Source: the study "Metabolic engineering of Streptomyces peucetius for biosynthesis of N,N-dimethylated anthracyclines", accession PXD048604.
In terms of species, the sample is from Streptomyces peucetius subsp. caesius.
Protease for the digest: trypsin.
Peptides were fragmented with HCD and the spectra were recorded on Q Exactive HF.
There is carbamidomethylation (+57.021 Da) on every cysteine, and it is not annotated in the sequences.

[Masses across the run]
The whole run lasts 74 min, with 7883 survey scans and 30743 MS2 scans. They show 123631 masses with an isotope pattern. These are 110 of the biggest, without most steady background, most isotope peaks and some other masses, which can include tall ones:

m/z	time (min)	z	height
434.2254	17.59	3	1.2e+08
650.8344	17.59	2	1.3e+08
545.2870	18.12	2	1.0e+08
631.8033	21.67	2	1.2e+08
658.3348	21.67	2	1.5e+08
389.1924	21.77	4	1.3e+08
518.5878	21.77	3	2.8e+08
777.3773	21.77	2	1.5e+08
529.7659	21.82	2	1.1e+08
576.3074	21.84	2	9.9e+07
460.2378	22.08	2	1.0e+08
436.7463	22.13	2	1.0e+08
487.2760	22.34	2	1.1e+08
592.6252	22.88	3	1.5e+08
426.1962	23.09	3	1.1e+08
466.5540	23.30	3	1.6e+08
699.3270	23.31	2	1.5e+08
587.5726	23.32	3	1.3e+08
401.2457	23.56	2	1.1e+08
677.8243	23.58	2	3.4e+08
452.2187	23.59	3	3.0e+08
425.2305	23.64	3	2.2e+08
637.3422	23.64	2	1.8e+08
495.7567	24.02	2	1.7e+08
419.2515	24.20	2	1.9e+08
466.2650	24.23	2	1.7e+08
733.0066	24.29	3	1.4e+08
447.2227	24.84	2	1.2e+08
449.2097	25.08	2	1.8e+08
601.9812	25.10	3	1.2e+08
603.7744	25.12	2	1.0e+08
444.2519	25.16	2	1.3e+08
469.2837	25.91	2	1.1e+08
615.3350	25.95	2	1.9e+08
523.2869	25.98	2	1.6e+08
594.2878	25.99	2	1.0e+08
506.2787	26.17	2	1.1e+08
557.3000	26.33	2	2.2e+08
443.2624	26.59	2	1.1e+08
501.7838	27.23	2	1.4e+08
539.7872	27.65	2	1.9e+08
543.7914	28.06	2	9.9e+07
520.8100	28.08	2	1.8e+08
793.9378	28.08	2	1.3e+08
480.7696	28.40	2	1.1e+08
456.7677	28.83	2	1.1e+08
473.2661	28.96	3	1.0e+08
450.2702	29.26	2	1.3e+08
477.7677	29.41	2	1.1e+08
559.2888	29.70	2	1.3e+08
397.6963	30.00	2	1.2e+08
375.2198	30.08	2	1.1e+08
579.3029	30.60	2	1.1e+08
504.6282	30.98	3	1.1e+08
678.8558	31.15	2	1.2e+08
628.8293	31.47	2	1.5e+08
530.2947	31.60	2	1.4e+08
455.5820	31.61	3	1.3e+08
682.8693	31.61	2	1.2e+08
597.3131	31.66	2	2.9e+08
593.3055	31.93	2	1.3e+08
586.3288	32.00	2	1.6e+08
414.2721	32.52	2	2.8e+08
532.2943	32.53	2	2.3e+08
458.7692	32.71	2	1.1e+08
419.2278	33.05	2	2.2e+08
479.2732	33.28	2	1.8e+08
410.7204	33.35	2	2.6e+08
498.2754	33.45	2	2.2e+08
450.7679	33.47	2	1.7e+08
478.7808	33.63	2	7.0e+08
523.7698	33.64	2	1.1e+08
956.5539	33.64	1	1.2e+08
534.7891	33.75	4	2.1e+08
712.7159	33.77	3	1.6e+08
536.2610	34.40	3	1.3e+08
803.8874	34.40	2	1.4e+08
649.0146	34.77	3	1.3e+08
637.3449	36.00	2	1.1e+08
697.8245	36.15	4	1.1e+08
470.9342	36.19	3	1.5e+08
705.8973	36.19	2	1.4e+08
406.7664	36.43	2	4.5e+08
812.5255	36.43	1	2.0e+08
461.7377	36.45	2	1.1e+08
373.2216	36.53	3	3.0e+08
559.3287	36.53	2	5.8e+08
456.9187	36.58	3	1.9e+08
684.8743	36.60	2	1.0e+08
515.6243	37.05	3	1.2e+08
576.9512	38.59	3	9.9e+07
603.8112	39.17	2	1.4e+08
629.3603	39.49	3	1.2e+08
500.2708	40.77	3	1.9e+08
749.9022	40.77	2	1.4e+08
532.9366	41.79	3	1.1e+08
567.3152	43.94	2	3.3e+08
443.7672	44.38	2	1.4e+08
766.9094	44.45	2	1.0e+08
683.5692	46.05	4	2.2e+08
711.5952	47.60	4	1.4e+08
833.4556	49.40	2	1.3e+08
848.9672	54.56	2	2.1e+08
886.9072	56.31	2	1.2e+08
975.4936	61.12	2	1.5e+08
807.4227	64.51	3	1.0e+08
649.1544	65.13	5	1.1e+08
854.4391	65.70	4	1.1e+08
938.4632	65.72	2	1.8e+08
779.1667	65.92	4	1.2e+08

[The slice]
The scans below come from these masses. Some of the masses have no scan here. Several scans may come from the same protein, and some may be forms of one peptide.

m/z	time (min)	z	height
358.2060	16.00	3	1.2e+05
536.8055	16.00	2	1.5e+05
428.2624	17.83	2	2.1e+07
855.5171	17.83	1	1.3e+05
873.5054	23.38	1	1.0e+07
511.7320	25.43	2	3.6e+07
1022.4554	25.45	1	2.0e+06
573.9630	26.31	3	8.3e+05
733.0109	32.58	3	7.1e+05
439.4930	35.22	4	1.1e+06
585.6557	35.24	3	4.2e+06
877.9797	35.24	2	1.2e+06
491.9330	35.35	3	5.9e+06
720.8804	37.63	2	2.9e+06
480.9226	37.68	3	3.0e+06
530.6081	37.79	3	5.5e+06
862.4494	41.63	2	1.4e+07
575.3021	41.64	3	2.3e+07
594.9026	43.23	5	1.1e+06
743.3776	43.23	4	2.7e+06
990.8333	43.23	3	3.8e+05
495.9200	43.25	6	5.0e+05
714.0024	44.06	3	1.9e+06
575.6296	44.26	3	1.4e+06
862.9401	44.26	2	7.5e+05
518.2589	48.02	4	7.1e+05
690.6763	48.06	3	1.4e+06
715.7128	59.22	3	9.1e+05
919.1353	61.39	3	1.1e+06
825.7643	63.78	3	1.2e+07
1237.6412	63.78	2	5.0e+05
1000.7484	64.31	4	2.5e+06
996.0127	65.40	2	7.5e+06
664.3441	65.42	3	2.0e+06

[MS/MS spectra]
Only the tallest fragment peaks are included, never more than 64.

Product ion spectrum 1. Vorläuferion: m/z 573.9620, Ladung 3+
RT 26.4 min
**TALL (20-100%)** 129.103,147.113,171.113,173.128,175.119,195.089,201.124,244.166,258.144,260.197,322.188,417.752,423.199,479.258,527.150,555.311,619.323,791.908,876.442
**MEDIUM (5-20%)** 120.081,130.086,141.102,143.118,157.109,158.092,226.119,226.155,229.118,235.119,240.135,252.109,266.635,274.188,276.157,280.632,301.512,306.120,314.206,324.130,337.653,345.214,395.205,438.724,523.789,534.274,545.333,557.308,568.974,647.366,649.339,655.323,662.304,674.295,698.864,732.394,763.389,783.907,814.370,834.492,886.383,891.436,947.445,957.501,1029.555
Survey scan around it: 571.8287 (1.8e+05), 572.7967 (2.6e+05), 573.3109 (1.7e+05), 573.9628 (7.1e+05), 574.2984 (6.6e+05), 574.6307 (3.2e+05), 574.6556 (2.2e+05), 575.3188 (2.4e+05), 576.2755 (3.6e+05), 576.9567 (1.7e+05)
Suggested sequence: HGEVHNPDGILYGRR, 99%
Ion assignments: 157.109: y1-H2O, 158.092: y1-NH3, 175.119: y1, 195.089: b2, 276.157: y4++, 280.632: b5++, 306.120: b3-H2O, 324.130: b3, 337.653: b6++, 395.205: a4, 417.752: y7++, 423.199: b4, 523.789: y9++, 534.274: y4-NH3, 647.366: y5-NH3, 649.339: y11++, 674.295: b6, 698.864: y12++, 763.389: y13++, 791.908: y14++, 834.492: y7, 886.383: b8, 1029.555: y9-NH3

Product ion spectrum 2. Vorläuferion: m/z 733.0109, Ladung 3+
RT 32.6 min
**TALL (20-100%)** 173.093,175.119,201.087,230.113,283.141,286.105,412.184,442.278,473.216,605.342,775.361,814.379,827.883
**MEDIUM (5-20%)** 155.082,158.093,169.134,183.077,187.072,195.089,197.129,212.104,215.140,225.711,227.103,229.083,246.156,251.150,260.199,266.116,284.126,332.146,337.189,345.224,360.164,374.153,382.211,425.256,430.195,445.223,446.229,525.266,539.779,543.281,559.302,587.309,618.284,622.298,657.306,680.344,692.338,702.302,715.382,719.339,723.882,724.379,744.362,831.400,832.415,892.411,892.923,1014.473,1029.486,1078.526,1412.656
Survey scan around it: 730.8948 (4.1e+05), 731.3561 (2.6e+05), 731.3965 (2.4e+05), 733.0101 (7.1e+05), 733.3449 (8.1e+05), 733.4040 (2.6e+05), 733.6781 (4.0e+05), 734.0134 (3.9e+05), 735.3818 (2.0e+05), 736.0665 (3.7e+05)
Suggested sequence: no peptide assigned

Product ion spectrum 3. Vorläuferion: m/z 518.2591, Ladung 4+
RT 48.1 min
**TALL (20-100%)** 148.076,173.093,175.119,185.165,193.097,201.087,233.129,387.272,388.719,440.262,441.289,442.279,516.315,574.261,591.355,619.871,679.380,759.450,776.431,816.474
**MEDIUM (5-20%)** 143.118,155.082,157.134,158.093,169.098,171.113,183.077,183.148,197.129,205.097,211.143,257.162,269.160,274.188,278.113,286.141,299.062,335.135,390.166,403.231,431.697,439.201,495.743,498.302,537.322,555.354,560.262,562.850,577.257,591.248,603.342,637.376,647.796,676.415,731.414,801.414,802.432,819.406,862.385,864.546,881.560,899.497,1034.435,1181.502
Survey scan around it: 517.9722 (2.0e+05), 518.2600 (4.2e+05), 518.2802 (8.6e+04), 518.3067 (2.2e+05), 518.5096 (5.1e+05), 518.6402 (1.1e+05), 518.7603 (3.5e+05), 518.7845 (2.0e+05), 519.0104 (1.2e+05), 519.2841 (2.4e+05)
Suggested sequence: IGDFYERHEFPYEIVR, 99%
Source protein: Acyl-CoA dehydrogenase family protein (OGH68_12660, A0ABY6I5H7)
Ion assignments: 143.118: a2, 158.093: y1-NH3, 171.113: b2, 175.119: y1, 257.162: y2-NH3, 274.188: y2, 286.141: b3, 387.272: y3, 388.719: y6++, 390.166: internal PYE, 498.302: y4-H2O, 516.315: y4, 574.261: b9++, 647.796: b10++, 679.380: y5, 776.431: y6, 819.406: y12++

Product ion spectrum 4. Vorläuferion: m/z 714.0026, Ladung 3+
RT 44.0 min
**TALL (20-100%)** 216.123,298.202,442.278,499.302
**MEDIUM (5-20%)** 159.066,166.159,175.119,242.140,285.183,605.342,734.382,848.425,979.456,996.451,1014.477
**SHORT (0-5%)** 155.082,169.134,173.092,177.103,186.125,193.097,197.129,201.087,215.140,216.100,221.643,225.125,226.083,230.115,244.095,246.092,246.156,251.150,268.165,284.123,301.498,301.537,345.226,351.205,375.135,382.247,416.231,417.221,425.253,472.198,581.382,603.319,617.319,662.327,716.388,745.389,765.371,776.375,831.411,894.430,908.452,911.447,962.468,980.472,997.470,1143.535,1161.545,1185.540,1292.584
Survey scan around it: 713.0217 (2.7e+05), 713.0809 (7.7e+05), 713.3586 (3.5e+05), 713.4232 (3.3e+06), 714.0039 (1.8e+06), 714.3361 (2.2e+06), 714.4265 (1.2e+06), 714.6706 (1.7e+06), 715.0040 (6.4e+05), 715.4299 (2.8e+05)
Suggested sequence: EATQIHGGYGFMNEYPVAR, 99%
Source protein: Acyl-CoA dehydrogenase family protein (OGH68_12660, A0ABY6I5H7)
Ion assignments: 173.092: a2, 175.119: y1, 201.087: b2, 221.643: y4++, 246.156: y2, 268.165: internal PVA, 284.123: b3-H2O, 345.226: y3, 375.135: internal MNE, 425.253: y4-NH3, 442.278: y4, 605.342: y5, 662.327: b6-H2O, 734.382: y6, 776.375: b8-H2O, 831.411: y7-NH3, 848.425: y7, 979.456: y8, 996.451: b10-H2O, 997.470: y18-NH3++, 1014.477: b10, 1143.535: b11-H2O, 1161.545: b11, 1292.584: b12

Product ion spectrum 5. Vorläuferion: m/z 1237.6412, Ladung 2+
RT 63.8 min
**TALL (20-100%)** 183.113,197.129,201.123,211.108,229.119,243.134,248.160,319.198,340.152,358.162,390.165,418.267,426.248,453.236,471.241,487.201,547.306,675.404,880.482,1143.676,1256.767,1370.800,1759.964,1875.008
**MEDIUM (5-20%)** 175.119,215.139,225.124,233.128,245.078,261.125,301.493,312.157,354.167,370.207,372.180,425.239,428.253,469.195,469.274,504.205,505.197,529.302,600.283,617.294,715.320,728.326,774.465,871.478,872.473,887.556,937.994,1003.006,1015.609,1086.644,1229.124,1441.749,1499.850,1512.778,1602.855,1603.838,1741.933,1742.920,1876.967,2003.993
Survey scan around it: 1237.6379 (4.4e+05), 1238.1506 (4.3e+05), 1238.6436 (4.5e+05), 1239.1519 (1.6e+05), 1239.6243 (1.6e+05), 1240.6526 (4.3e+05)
Suggested sequence: EVEIEDPYENLGAQLVKEVATK, 99%
Ion assignments: 201.123: a2, 211.108: b2-H2O, 215.139: internal EI-CO, 225.124: internal EI-H2O, 229.119: b2, 233.128: internal PY-CO, 243.134: internal EI, 245.078: internal ED, 248.160: y2, 261.125: internal PY, 319.198: y3, 340.152: b3-H2O, 358.162: b3, 370.207: internal LGAQ, 390.165: internal PYE, 418.267: y4, 428.253: internal KEVA, 453.236: b4-H2O, 471.241: b4, 487.201: internal EIED, 504.205: internal PYEN, 529.302: y5-H2O, 547.306: y5, 600.283: b5, 617.294: internal PYENL, 675.404: y6, 715.320: b6, 774.465: y7, 871.478: y16-H2O++, 880.482: y16++, 887.556: y8, 937.994: y17++, 1015.609: y9, 1086.644: y10, 1143.676: y11, 1229.124: p-NH3++, 1256.767: y12, 1370.800: y13, 1499.850: y14, 1741.933: y16-H2O, 1742.920: y16-NH3, 1759.964: y16, 1875.008: y17, 2003.993: y18

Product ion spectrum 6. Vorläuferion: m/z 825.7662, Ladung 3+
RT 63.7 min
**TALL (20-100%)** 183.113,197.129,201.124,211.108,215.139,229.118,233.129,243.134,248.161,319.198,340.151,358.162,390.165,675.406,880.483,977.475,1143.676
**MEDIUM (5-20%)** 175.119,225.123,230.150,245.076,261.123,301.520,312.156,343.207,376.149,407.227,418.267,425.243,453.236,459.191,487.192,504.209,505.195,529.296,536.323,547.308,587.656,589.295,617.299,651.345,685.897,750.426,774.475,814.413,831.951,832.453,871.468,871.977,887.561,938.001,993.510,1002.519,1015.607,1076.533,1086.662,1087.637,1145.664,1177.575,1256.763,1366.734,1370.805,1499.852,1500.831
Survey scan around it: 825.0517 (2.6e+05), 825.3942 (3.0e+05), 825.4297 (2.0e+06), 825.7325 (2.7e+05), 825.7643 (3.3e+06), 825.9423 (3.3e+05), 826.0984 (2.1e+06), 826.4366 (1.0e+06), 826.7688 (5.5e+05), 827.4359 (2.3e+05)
Suggested sequence: EVEIEDPYENLGAQLVKEVATK as its M+1 isotope, 99%
Ion assignments: 201.124: a2, 211.108: b2-H2O, 215.139: internal EI-CO, 225.123: internal EI-H2O, 229.118: b2, 230.150: y2-H2O, 233.129: internal PY-CO, 243.134: internal EI, 245.076: internal ED, 248.161: y2, 261.123: internal PY, 319.198: y3, 340.151: b3-H2O, 358.162: b3, 376.149: internal DPY, 390.165: internal PYE, 418.267: y4, 453.236: b4-H2O, 504.209: internal PYEN, 505.195: internal EDPY, 529.296: y5-H2O, 547.308: y5, 675.406: y6, 685.897: y13++, 750.426: y14++, 774.475: y7, 831.951: y15++, 832.453: y15++ isotope, 871.468: y16-H2O++, 871.977: y16-NH3++, 880.483: y16++, 887.561: y8, 938.001: y17++, 993.510: y18-H2O++, 1002.519: y18++, 1015.607: y9, 1086.662: y10, 1143.676: y11, 1256.763: y12, 1370.805: y13, 1499.852: y14

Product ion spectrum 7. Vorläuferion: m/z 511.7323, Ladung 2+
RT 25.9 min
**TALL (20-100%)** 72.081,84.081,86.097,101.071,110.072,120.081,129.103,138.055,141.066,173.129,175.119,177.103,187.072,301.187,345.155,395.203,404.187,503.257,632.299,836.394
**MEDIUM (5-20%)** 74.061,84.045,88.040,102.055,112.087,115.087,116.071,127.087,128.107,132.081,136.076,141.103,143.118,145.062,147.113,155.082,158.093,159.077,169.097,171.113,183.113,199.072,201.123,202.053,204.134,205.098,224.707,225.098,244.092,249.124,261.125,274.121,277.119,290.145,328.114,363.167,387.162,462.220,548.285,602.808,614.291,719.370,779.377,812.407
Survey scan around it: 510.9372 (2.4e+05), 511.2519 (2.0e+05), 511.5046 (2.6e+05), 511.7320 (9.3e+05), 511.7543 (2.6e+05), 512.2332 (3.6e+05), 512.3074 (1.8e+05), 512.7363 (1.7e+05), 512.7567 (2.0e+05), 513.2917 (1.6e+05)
Suggested sequence: AN[Deamidated]GFEVNDR, 98%
Source protein: Lsr2 family protein (OGH68_20570, A0ABY6IBP0)
Ion assignments: 72.081: Imm-V, 84.045: Imm-E-H2O, 88.040: Imm-D, 102.055: Imm-E, 112.087: Imm-R-NH3, 120.081: Imm-F, 158.093: y1-NH3, 159.077: a2, 175.119: y1, 187.072: b2, 244.092: b3, 290.145: y2, 387.162: y3-NH3, 404.187: y3, 503.257: y4, 614.291: y5-H2O, 632.299: y5, 779.377: y6, 836.394: y7

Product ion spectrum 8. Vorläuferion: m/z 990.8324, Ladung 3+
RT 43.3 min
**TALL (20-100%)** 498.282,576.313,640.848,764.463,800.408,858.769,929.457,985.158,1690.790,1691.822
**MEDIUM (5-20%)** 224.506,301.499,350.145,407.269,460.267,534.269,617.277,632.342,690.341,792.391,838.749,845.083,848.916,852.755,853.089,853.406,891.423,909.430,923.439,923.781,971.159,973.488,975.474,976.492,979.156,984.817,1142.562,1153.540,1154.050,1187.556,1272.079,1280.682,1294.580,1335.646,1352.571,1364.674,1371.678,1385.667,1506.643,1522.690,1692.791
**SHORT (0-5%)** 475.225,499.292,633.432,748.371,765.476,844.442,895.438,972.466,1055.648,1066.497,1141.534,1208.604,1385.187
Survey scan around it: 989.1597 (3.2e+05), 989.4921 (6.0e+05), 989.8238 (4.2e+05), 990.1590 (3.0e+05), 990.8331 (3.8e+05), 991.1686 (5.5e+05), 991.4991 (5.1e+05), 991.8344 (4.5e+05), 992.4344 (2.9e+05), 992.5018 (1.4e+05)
Suggested sequence: AIPDHISHGTRADGFDGVEHLREWVR, 60%
Ion assignments: 350.145: internal PDH, 460.267: y3, 498.282: y7++, 534.269: b5, 632.342: y10-NH3++, 640.848: y10++, 800.408: y13++, 848.916: y14-H2O++, 929.457: y24+++, 984.817: p-H2O+++, 985.158: p-NH3+++, 1154.050: y20-NH3++, 1280.682: y10, 1371.678: b13, 1690.790: b16

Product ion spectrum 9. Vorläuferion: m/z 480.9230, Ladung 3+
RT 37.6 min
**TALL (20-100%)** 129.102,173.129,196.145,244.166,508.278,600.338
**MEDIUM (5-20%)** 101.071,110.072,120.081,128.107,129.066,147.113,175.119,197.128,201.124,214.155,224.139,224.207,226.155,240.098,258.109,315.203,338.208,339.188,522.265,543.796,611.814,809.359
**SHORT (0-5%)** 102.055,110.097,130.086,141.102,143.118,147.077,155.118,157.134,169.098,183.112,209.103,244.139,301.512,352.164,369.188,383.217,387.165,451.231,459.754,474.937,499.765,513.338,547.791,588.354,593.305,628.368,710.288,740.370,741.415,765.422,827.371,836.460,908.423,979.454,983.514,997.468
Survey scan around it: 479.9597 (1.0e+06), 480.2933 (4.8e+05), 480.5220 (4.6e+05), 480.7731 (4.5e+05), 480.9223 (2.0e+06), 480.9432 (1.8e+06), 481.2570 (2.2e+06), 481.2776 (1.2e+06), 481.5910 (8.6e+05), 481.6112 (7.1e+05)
Suggested sequence: TVEQFAHDVVAPK, 99%
Source protein: Acyl-CoA dehydrogenase family protein (OGH68_12660, A0ABY6I5H7)
Ion assignments: 101.071: Imm-Q, 102.055: Imm-E, 110.072: Imm-H, 120.081: Imm-F, 129.102: y1-H2O, 130.086: y1-NH3, 141.102: internal AP-CO, 147.113: y1, 169.098: internal AP, 173.129: a2, 183.112: b2-H2O, 201.124: b2, 209.103: internal AH, 226.155: y2-H2O, 240.098: internal EQ-H2O, 244.166: y2, 258.109: internal EQ, 315.203: y3, 352.164: internal HDV, 383.217: y7++, 451.231: internal HDVV, 513.338: y5, 547.791: y10-NH3++, 611.814: y11-H2O++, 628.368: y6, 765.422: y7, 836.460: y8

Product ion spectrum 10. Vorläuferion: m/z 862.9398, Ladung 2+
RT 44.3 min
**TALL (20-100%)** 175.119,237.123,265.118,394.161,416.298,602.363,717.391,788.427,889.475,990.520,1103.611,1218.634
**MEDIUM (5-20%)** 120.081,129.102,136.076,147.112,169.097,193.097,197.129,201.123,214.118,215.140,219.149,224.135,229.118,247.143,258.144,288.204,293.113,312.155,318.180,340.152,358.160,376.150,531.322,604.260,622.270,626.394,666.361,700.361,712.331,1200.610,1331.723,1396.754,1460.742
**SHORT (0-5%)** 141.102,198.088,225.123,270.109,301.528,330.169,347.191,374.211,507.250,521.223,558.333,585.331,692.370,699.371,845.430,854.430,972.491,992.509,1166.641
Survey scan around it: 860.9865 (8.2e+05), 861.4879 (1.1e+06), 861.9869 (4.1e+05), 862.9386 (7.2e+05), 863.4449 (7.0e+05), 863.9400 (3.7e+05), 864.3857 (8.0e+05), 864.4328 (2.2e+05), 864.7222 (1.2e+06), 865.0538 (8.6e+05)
Suggested sequence: TYEIDLTTAN[Deamidated]ADKLR, 99%
Source protein: Lsr2 family protein (OGH68_20570, A0ABY6IBP0)
Ion assignments: 136.076: Imm-Y, 175.119: y1, 197.129: internal LT-H2O, 201.123: internal ID-CO, 215.140: internal LT, 229.118: internal ID, 237.123: a2, 265.118: b2, 288.204: y2, 293.113: internal YE, 340.152: internal EID-H2O, 358.160: internal EID, 376.150: b3-H2O, 394.161: b3, 416.298: y3, 507.250: b4, 521.223: internal YEID, 531.322: y4, 585.331: y5-NH3, 602.363: y5, 604.260: b5-H2O, 622.270: b5, 666.361: y12++, 699.371: y6-H2O, 700.361: y6-NH3, 717.391: y6, 788.427: y7, 854.430: p-NH3++, 889.475: y8, 990.520: y9, 1103.611: y10, 1200.610: y11-H2O, 1218.634: y11, 1331.723: y12

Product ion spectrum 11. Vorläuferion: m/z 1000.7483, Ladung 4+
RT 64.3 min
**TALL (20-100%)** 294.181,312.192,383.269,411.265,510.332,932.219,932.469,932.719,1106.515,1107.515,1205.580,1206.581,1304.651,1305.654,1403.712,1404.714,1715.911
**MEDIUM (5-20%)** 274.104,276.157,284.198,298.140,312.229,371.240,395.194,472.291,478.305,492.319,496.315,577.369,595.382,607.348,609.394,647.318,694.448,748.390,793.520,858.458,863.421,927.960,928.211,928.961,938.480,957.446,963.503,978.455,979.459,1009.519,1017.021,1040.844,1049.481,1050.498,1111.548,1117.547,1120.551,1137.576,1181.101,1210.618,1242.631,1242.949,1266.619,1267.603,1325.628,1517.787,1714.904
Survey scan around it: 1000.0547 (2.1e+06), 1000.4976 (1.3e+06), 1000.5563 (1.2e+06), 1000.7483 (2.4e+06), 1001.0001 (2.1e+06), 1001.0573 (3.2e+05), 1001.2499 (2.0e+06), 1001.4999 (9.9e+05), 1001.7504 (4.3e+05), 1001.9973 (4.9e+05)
Suggested sequence: SGEPPAELVEAGVLPVRCDITDAEQVEQAYKEIEEK as its M+1 isotope, 90%
Ion assignments: 274.104: b3, 276.157: y2, 647.318: y5, 932.219: y33++++, 932.469: y33++++ isotope, 932.719: y33++++ 2nd isotope, 938.480: y7, 1009.519: y8, 1120.551: y9-NH3, 1137.576: y9, 1242.631: y33+++, 1266.619: y10, 1304.651: y35+++, 1325.628: y22++

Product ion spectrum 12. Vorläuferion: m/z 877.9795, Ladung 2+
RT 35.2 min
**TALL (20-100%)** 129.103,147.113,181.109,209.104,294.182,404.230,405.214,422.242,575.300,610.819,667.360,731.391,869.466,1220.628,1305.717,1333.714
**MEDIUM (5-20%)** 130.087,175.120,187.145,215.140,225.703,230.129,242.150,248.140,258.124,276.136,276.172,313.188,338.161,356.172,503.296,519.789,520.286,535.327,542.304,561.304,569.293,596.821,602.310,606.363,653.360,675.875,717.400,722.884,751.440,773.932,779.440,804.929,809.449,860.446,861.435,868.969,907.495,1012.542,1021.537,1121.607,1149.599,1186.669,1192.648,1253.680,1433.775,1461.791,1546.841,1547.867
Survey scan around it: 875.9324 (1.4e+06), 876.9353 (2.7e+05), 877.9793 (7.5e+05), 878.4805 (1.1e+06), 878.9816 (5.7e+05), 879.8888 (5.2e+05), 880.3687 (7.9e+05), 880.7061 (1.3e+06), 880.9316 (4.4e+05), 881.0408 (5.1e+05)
Suggested sequence: HAFGRPIGANQAIQFK, 99%
Source protein: Acyl-CoA dehydrogenase family protein (OGH68_12660, A0ABY6I5H7)
Ion assignments: 129.103: y1-H2O, 130.087: y1-NH3, 147.113: y1, 181.109: a2, 209.104: b2, 242.150: internal IQ, 248.140: internal QF-CO, 276.136: internal QF, 276.172: y2-H2O, 294.182: y2, 313.188: internal QAI, 338.161: b3-H2O, 356.172: b3, 404.230: y3-H2O, 405.214: y3-NH3, 422.242: y3, 535.327: y4, 569.293: b5, 575.300: b11++, 602.310: b12-NH3++, 606.363: y5, 610.819: b12++, 667.360: b13++, 717.400: y6-NH3, 722.884: b14-NH3++, 731.391: b14++, 751.440: a7, 773.932: y14++, 779.440: b7, 804.929: b15++, 809.449: y15++, 868.969: p-H2O++, 869.466: p-NH3++, 907.495: b9, 1021.537: b10, 1121.607: a11, 1149.599: b11, 1186.669: y11, 1220.628: b12, 1305.717: a13, 1333.714: b13, 1433.775: a14, 1461.791: b14, 1546.841: y14

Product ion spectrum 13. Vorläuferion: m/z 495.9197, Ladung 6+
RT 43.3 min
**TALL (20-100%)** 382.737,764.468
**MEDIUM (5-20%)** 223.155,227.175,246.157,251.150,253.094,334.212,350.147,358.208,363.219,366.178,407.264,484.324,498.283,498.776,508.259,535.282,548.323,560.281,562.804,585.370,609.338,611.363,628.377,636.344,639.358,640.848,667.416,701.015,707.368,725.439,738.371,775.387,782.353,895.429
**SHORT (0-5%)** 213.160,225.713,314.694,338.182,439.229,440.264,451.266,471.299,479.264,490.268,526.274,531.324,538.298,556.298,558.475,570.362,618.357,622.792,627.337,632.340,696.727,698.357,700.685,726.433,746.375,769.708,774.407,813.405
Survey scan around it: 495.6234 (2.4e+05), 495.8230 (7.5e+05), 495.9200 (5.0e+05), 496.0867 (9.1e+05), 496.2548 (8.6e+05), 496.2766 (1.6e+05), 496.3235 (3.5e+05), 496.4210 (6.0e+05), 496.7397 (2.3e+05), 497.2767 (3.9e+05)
Suggested sequence: AIPDHISHGTRADGFDGVEHLREWVR, 90%
Ion assignments: 498.283: y7++, 562.804: y8++, 632.340: y10-NH3++, 640.848: y10++, 698.357: y11++, 700.685: y18+++, 701.015: y18+++ isotope, 746.375: y19+++, 775.387: y20+++

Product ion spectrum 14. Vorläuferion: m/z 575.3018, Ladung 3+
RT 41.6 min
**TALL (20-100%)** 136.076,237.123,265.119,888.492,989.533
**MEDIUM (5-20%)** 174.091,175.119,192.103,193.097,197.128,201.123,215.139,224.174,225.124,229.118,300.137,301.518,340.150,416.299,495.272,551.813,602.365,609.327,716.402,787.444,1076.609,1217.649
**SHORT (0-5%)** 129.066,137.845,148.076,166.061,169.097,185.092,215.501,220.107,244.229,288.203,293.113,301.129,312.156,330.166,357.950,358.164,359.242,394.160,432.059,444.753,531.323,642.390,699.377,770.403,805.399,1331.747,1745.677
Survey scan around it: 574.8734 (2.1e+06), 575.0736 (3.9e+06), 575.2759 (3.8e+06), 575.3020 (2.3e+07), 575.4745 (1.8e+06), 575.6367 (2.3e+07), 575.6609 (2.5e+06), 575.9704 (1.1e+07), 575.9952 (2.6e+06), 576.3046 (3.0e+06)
Against scan 10, the neutral mass is about 0.98 Da lighter. Recurring here: that scan's b2, b3, y1, y2, y3, y4 and y5. Moved by the same mass: that scan's y6 to 716.402, y7 to 787.444, y8 to 888.492, y9 to 989.533, y11 to 1217.649.
Suggested sequence: TYEIDLTTANADKLR, 99%
Source protein: Lsr2 family protein (OGH68_20570, A0ABY6IBP0)
Ion assignments: 136.076: Imm-Y, 175.119: y1, 197.128: internal LT-H2O, 201.123: internal ID-CO, 215.139: internal LT, 229.118: internal ID, 237.123: a2, 265.119: b2, 288.203: y2, 293.113: internal YE, 312.156: internal DLT-H2O, 330.166: internal DLT, 394.160: b3, 416.299: y3, 444.753: y8++, 495.272: y9++, 531.323: y4, 551.813: y10++, 602.365: y5, 609.327: y11++, 699.377: y6-NH3, 716.402: y6, 770.403: y7-NH3, 787.444: y7, 888.492: y8, 989.533: y9, 1217.649: y11

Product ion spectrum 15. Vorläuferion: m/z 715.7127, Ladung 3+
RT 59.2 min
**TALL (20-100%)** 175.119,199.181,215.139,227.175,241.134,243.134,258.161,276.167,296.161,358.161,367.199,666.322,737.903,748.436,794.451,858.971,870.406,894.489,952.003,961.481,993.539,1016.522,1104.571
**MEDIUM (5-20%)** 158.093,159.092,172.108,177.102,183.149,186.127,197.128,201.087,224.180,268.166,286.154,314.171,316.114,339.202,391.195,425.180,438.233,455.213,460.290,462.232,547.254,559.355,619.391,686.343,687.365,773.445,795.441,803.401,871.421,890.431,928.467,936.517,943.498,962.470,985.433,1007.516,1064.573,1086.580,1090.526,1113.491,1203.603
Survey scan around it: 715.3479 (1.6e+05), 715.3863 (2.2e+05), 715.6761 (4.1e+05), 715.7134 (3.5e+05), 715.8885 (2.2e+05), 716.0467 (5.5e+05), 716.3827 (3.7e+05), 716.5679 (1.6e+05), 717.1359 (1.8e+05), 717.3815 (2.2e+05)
Suggested sequence: LEDAELTRLPGSDEFALLR, 99%
Ion assignments: 158.093: y1-NH3, 175.119: y1, 199.181: internal LL-CO, 201.087: internal AE, 215.139: a2, 227.175: internal LL, 243.134: b2, 268.166: internal LPG, 296.161: internal AEL-H2O, 314.171: internal AEL, 316.114: internal EDA, 358.161: b3, 619.391: y5, 737.903: y13++, 748.436: y6, 794.451: y14++, 858.971: y15++, 894.489: y16++, 928.467: b8, 952.003: y17++, 1007.516: y9, 1016.522: y18++, 1104.571: y10
Probably co-isolated: WVPGTYQSLGADGFGFADTR [z=3] - 276.167: y2, 286.154: b2, 391.195: y3, 462.232: y4, 666.322: y6, 870.406: y8, 985.433: y9, 1113.491: y11

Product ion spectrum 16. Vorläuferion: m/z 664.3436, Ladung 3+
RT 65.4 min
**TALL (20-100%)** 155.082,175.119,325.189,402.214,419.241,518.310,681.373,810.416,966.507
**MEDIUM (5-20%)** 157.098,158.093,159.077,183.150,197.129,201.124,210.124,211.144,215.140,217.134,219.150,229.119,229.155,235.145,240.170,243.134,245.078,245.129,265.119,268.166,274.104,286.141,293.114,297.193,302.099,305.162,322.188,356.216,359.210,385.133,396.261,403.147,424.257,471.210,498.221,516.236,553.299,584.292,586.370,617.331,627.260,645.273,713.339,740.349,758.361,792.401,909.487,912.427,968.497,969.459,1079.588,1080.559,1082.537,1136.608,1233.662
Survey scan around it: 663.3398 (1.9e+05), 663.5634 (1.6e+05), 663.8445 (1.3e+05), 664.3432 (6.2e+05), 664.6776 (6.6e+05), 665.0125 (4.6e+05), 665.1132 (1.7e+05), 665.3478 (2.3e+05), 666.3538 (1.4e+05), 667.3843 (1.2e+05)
Suggested sequence: TGDELELPGLGVEYVPFR, 99%
Ion assignments: 155.082: internal PG, 157.098: internal GV, 158.093: y1-NH3, 159.077: b2, 175.119: y1, 183.150: internal LP-CO, 197.129: internal VP, 201.124: internal VE-CO, 210.124: y3++, 211.144: internal LP, 215.140: internal EL-CO, 217.134: internal PF-CO, 229.119: internal VE, 243.134: internal EL, 245.078: internal DE, 245.129: internal PF, 265.119: internal EY-CO, 268.166: internal LPG, 274.104: b3, 286.141: internal GVE, 293.114: internal EY, 302.099: internal GDE, 305.162: y2-NH3, 322.188: y2, 325.189: internal PGLG, 356.216: internal LEL, 385.133: b4-H2O, 402.214: y3-NH3, 403.147: b4, 419.241: y3, 424.257: internal PGLGV, 498.221: b5-H2O, 516.236: b5, 518.310: y4, 553.299: internal PGLGVE, 617.331: y11++, 627.260: b6-H2O, 645.273: b6, 681.373: y5, 740.349: b7-H2O, 758.361: b7, 792.401: y6-H2O, 810.416: y6, 909.487: y7, 912.427: b9, 966.507: y8, 1079.588: y9, 1082.537: b11, 1136.608: y10, 1233.662: y11

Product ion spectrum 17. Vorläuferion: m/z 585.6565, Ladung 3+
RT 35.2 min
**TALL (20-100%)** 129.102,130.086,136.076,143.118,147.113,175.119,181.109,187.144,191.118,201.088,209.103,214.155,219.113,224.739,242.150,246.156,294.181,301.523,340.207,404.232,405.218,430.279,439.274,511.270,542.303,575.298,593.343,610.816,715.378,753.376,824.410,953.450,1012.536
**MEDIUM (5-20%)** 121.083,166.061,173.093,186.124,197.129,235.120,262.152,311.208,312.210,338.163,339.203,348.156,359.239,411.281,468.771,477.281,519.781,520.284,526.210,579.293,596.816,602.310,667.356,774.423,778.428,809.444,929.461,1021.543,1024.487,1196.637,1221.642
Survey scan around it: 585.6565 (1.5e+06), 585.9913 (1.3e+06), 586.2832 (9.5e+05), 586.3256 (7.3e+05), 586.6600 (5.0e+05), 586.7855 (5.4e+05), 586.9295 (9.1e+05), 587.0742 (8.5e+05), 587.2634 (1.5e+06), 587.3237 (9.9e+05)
The same neutral mass as scan 12, at another charge and at about the same time. Recurring here: that scan's b2, b10, b11++, b12++, b13++, y1, y2 and y15++.
Suggested sequence: HAFGRPIGANQAIQFK, 99%
Source protein: Acyl-CoA dehydrogenase family protein (OGH68_12660, A0ABY6I5H7)
Ion assignments: 129.102: y1-H2O, 130.086: y1-NH3, 147.113: y1, 181.109: a2, 209.103: b2, 242.150: internal IGA, 294.181: y2, 338.163: b3-H2O, 339.203: internal PIGA, 404.232: y3-H2O, 405.218: y3-NH3, 511.270: b10++, 575.298: b11++, 602.310: b12-NH3++, 610.816: b12++, 667.356: b13++, 809.444: y15++, 1021.543: b10

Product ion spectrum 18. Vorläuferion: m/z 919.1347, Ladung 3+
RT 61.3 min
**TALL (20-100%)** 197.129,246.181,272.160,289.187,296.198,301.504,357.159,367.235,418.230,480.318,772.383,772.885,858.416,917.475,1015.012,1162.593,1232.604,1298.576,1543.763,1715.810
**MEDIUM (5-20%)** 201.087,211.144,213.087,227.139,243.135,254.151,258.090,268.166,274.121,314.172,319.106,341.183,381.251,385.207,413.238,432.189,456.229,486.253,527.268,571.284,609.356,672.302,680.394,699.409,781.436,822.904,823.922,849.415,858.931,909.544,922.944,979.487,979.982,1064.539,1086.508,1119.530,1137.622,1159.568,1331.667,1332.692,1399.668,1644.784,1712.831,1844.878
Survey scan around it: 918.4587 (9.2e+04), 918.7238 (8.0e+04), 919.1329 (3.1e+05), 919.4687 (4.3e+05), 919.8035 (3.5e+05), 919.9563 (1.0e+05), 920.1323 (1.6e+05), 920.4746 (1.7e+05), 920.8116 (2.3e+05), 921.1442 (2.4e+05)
Suggested sequence: SAICPVVALEATPDVLSDVREDGDVK, 99%
Ion assignments: 197.129: internal PV, 201.087: internal EA, 213.087: internal PD, 243.135: internal LE, 246.181: y2, 254.151: b3-H2O, 258.090: internal CP, 272.160: b3, 274.121: internal IC, 296.198: internal PVV, 314.172: internal ALE, 357.159: internal CPV, 367.235: internal PVVA, 385.207: internal ALEA, 413.238: internal VALE, 418.230: y4, 432.189: b4, 456.229: internal CPVV, 480.318: internal PVVAL, 609.356: internal PVVALE, 772.383: y14++, 772.885: y14++ isotope, 822.904: y15++, 849.415: y16-H2O++, 858.416: y16++, 917.475: y8, 922.944: y17++, 979.487: y18++, 979.982: y18++ isotope, 1015.012: y19++, 1064.539: y20++, 1119.530: y10, 1162.593: y22++, 1232.604: y11, 1331.667: y12, 1543.763: y14, 1644.784: y15, 1844.878: y17

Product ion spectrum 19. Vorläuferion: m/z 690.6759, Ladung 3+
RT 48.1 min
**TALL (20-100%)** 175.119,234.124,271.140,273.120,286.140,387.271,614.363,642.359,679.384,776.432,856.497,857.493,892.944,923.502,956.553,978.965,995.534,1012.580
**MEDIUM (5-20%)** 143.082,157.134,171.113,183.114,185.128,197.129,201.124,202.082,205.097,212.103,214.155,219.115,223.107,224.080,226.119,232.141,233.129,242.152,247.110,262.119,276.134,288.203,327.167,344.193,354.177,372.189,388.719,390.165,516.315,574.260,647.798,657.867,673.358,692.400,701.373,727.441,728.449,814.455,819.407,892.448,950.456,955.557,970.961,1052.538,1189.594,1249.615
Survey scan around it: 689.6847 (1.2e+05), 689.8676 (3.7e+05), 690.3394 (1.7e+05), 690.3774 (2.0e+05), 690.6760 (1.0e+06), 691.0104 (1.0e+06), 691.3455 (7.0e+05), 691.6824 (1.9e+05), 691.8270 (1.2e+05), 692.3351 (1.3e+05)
The same neutral mass as scan 3, in a different charge state and at about the same time. Shared peaks include that scan's b10++, y1, y3, y4, y5, y6, y6++ and y12++.
Suggested sequence: IGDFYERHEFPYEIVR, 99%
Source protein: Acyl-CoA dehydrogenase family protein (OGH68_12660, A0ABY6I5H7)
Ion assignments: 171.113: b2, 175.119: y1, 286.140: b3, 387.271: y3, 388.719: y6++, 390.165: internal PYE, 516.315: y4, 574.260: b9++, 647.798: b10++, 673.358: y10++, 679.384: y5, 776.432: y6, 819.407: y12++, 892.944: y13++, 923.502: y7, 950.456: y14++, 978.965: y15++, 1052.538: y8, 1189.594: y9

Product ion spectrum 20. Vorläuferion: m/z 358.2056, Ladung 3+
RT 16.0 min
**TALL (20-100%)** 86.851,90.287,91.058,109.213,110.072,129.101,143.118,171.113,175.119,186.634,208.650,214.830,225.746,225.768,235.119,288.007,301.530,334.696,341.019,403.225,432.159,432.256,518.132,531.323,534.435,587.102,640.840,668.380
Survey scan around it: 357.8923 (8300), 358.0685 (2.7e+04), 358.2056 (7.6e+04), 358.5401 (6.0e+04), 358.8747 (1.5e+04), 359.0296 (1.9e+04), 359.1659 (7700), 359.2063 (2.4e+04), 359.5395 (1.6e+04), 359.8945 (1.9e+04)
Suggested sequence: VAPHHVASVR, 99%
Source protein: MarR family transcriptional regulator (OGH68_25215, A0ABY6IBS3)
Ion assignments: 110.072: Imm-H, 143.118: a2, 171.113: b2, 175.119: y1, 235.119: internal PH, 334.696: y6++, 403.225: y7++, 432.256: y4, 531.323: y5, 668.380: y6

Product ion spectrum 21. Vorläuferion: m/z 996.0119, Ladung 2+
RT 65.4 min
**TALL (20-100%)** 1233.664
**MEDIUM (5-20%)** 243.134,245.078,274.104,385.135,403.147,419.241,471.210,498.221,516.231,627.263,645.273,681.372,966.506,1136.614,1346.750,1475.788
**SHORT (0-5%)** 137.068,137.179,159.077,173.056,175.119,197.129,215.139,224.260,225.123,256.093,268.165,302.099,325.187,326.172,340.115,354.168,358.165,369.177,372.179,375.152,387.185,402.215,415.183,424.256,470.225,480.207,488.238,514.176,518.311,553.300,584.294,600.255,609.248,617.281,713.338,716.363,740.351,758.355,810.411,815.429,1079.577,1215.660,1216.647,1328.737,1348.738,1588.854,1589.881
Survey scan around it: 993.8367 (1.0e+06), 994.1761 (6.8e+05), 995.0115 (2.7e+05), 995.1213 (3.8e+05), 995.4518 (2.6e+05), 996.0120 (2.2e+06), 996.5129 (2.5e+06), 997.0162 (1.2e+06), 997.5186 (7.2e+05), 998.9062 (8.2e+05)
Same neutral mass as scan 16, at another charge and at about the same time. Recurring here: scan 16's y1, y3, y4, y5, y6, y8, y10 and y11.
Suggested sequence: TGDELELPGLGVEYVPFR, 99%
Ion assignments: 159.077: b2, 173.056: internal GD, 175.119: y1, 197.129: internal VP, 215.139: internal EL-CO, 225.123: internal EL-H2O, 243.134: internal EL, 245.078: internal DE, 256.093: b3-H2O, 268.165: internal LPG, 274.104: b3, 302.099: internal GDE, 325.187: internal PGLG, 354.168: internal ELE-H2O, 372.179: internal ELE, 375.152: a4, 385.135: b4-H2O, 402.215: y3-NH3, 403.147: b4, 415.183: internal GDEL, 419.241: y3, 424.256: internal PGLGV, 488.238: a5, 498.221: b5-H2O, 516.231: b5, 518.311: y4, 553.300: internal PGLGVE, 617.281: a6, 627.263: b6-H2O, 645.273: b6, 681.372: y5, 740.351: b7-H2O, 758.355: b7, 810.411: y6, 966.506: y8, 1136.614: y10, 1215.660: y11-H2O, 1216.647: y11-NH3, 1233.664: y11, 1328.737: y12-H2O, 1346.750: y12, 1475.788: y13

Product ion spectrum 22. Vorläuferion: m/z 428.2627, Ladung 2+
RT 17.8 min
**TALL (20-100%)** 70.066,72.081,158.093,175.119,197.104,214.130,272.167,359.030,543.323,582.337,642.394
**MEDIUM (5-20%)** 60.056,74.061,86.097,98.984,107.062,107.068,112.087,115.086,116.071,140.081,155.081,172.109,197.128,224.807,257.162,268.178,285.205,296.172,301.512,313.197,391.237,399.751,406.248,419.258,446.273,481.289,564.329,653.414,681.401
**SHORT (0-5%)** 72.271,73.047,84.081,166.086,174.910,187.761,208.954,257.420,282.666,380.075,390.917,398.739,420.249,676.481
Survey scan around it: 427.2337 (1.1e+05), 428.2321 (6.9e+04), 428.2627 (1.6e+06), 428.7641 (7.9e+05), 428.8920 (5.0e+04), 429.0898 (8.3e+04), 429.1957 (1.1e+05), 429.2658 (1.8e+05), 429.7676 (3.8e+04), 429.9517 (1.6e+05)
Suggested sequence: GRVPATVR, 99%
Source protein: Lsr2 family protein (OGH68_20570, A0ABY6IBP0)
Ion assignments: 70.066: Imm-P, 72.081: Imm-V, 74.061: Imm-T, 112.087: Imm-R-NH3, 158.093: y1-NH3, 175.119: y1, 197.104: b2-NH3, 197.128: internal VP, 214.130: b2, 257.162: y2-NH3, 272.167: y5++, 282.666: b6-H2O++, 285.205: a3, 296.172: b3-NH3, 313.197: b3, 391.237: y7-NH3++, 399.751: y7++, 419.258: p-H2O++, 446.273: y4, 481.289: b5, 543.323: y5, 564.329: b6-H2O, 582.337: b6, 642.394: y6, 653.414: a7, 681.401: b7

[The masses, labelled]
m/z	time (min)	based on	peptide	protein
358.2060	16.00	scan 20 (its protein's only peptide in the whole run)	VAPHHVASVR	MarR family transcriptional regulator (A0ABY6IBS3) (rests on one peptide)
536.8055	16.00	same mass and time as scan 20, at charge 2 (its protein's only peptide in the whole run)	VAPHHVASVR	MarR family transcriptional regulator (A0ABY6IBS3) (rests on one peptide)
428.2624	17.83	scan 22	GRVPATVR	Lsr2 family protein (A0ABY6IBP0)
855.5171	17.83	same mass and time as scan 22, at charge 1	GRVPATVR	Lsr2 family protein (A0ABY6IBP0)
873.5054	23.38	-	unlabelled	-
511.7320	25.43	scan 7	AN[Deamidated]GFEVNDR	Lsr2 family protein (A0ABY6IBP0)
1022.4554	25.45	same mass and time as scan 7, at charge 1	AN[Deamidated]GFEVNDR	Lsr2 family protein (A0ABY6IBP0)
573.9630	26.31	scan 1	HGEVHNPDGILYGRR	-
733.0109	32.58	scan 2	unlabelled	-
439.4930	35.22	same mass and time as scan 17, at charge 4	HAFGRPIGANQAIQFK	Acyl-CoA dehydrogenase family protein (A0ABY6I5H7)
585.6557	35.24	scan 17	HAFGRPIGANQAIQFK	Acyl-CoA dehydrogenase family protein (A0ABY6I5H7)
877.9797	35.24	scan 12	HAFGRPIGANQAIQFK	Acyl-CoA dehydrogenase family protein (A0ABY6I5H7)
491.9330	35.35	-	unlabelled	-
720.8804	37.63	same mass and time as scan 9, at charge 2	TVEQFAHDVVAPK	Acyl-CoA dehydrogenase family protein (A0ABY6I5H7)
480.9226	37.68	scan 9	TVEQFAHDVVAPK	Acyl-CoA dehydrogenase family protein (A0ABY6I5H7)
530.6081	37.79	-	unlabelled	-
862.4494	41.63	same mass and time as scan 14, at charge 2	TYEIDLTTANADKLR	Lsr2 family protein (A0ABY6IBP0)
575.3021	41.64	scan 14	TYEIDLTTANADKLR	Lsr2 family protein (A0ABY6IBP0)
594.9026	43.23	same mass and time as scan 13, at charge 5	AIPDHISHGTRADGFDGVEHLREWVR	-
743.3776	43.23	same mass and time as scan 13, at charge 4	AIPDHISHGTRADGFDGVEHLREWVR	-
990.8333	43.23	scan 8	AIPDHISHGTRADGFDGVEHLREWVR (uncertain)	-
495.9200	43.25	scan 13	AIPDHISHGTRADGFDGVEHLREWVR	-
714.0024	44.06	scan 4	EATQIHGGYGFMNEYPVAR	Acyl-CoA dehydrogenase family protein (A0ABY6I5H7)
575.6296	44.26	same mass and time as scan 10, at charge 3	TYEIDLTTAN[Deamidated]ADKLR	Lsr2 family protein (A0ABY6IBP0)
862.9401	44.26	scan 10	TYEIDLTTAN[Deamidated]ADKLR	Lsr2 family protein (A0ABY6IBP0)
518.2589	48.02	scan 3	IGDFYERHEFPYEIVR	Acyl-CoA dehydrogenase family protein (A0ABY6I5H7)
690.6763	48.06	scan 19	IGDFYERHEFPYEIVR	Acyl-CoA dehydrogenase family protein (A0ABY6I5H7)
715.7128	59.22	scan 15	LEDAELTRLPGSDEFALLR	-
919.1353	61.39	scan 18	SAICPVVALEATPDVLSDVREDGDVK	-
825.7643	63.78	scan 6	EVEIEDPYENLGAQLVKEVATK as its M+1 isotope	-
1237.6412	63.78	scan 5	EVEIEDPYENLGAQLVKEVATK	-
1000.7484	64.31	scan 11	SGEPPAELVEAGVLPVRCDITDAEQVEQAYKEIEEK as its M+1 isotope	-
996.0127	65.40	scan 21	TGDELELPGLGVEYVPFR	-
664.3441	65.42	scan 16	TGDELELPGLGVEYVPFR	-

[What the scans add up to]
- Scans 3, 4, 9, 12, 17 and 19: 4 peptides of Acyl-CoA dehydrogenase family protein (OGH68_12660, A0ABY6I5H7). These scans cover residues 17-45, 274-289 and 338-356 of its 386 residues.
- Scans 7, 10, 14 and 22: 3 peptides of Lsr2 family protein (OGH68_20570, A0ABY6IBP0). These scans cover residues 30-44 and 87-103 of its 111 residues.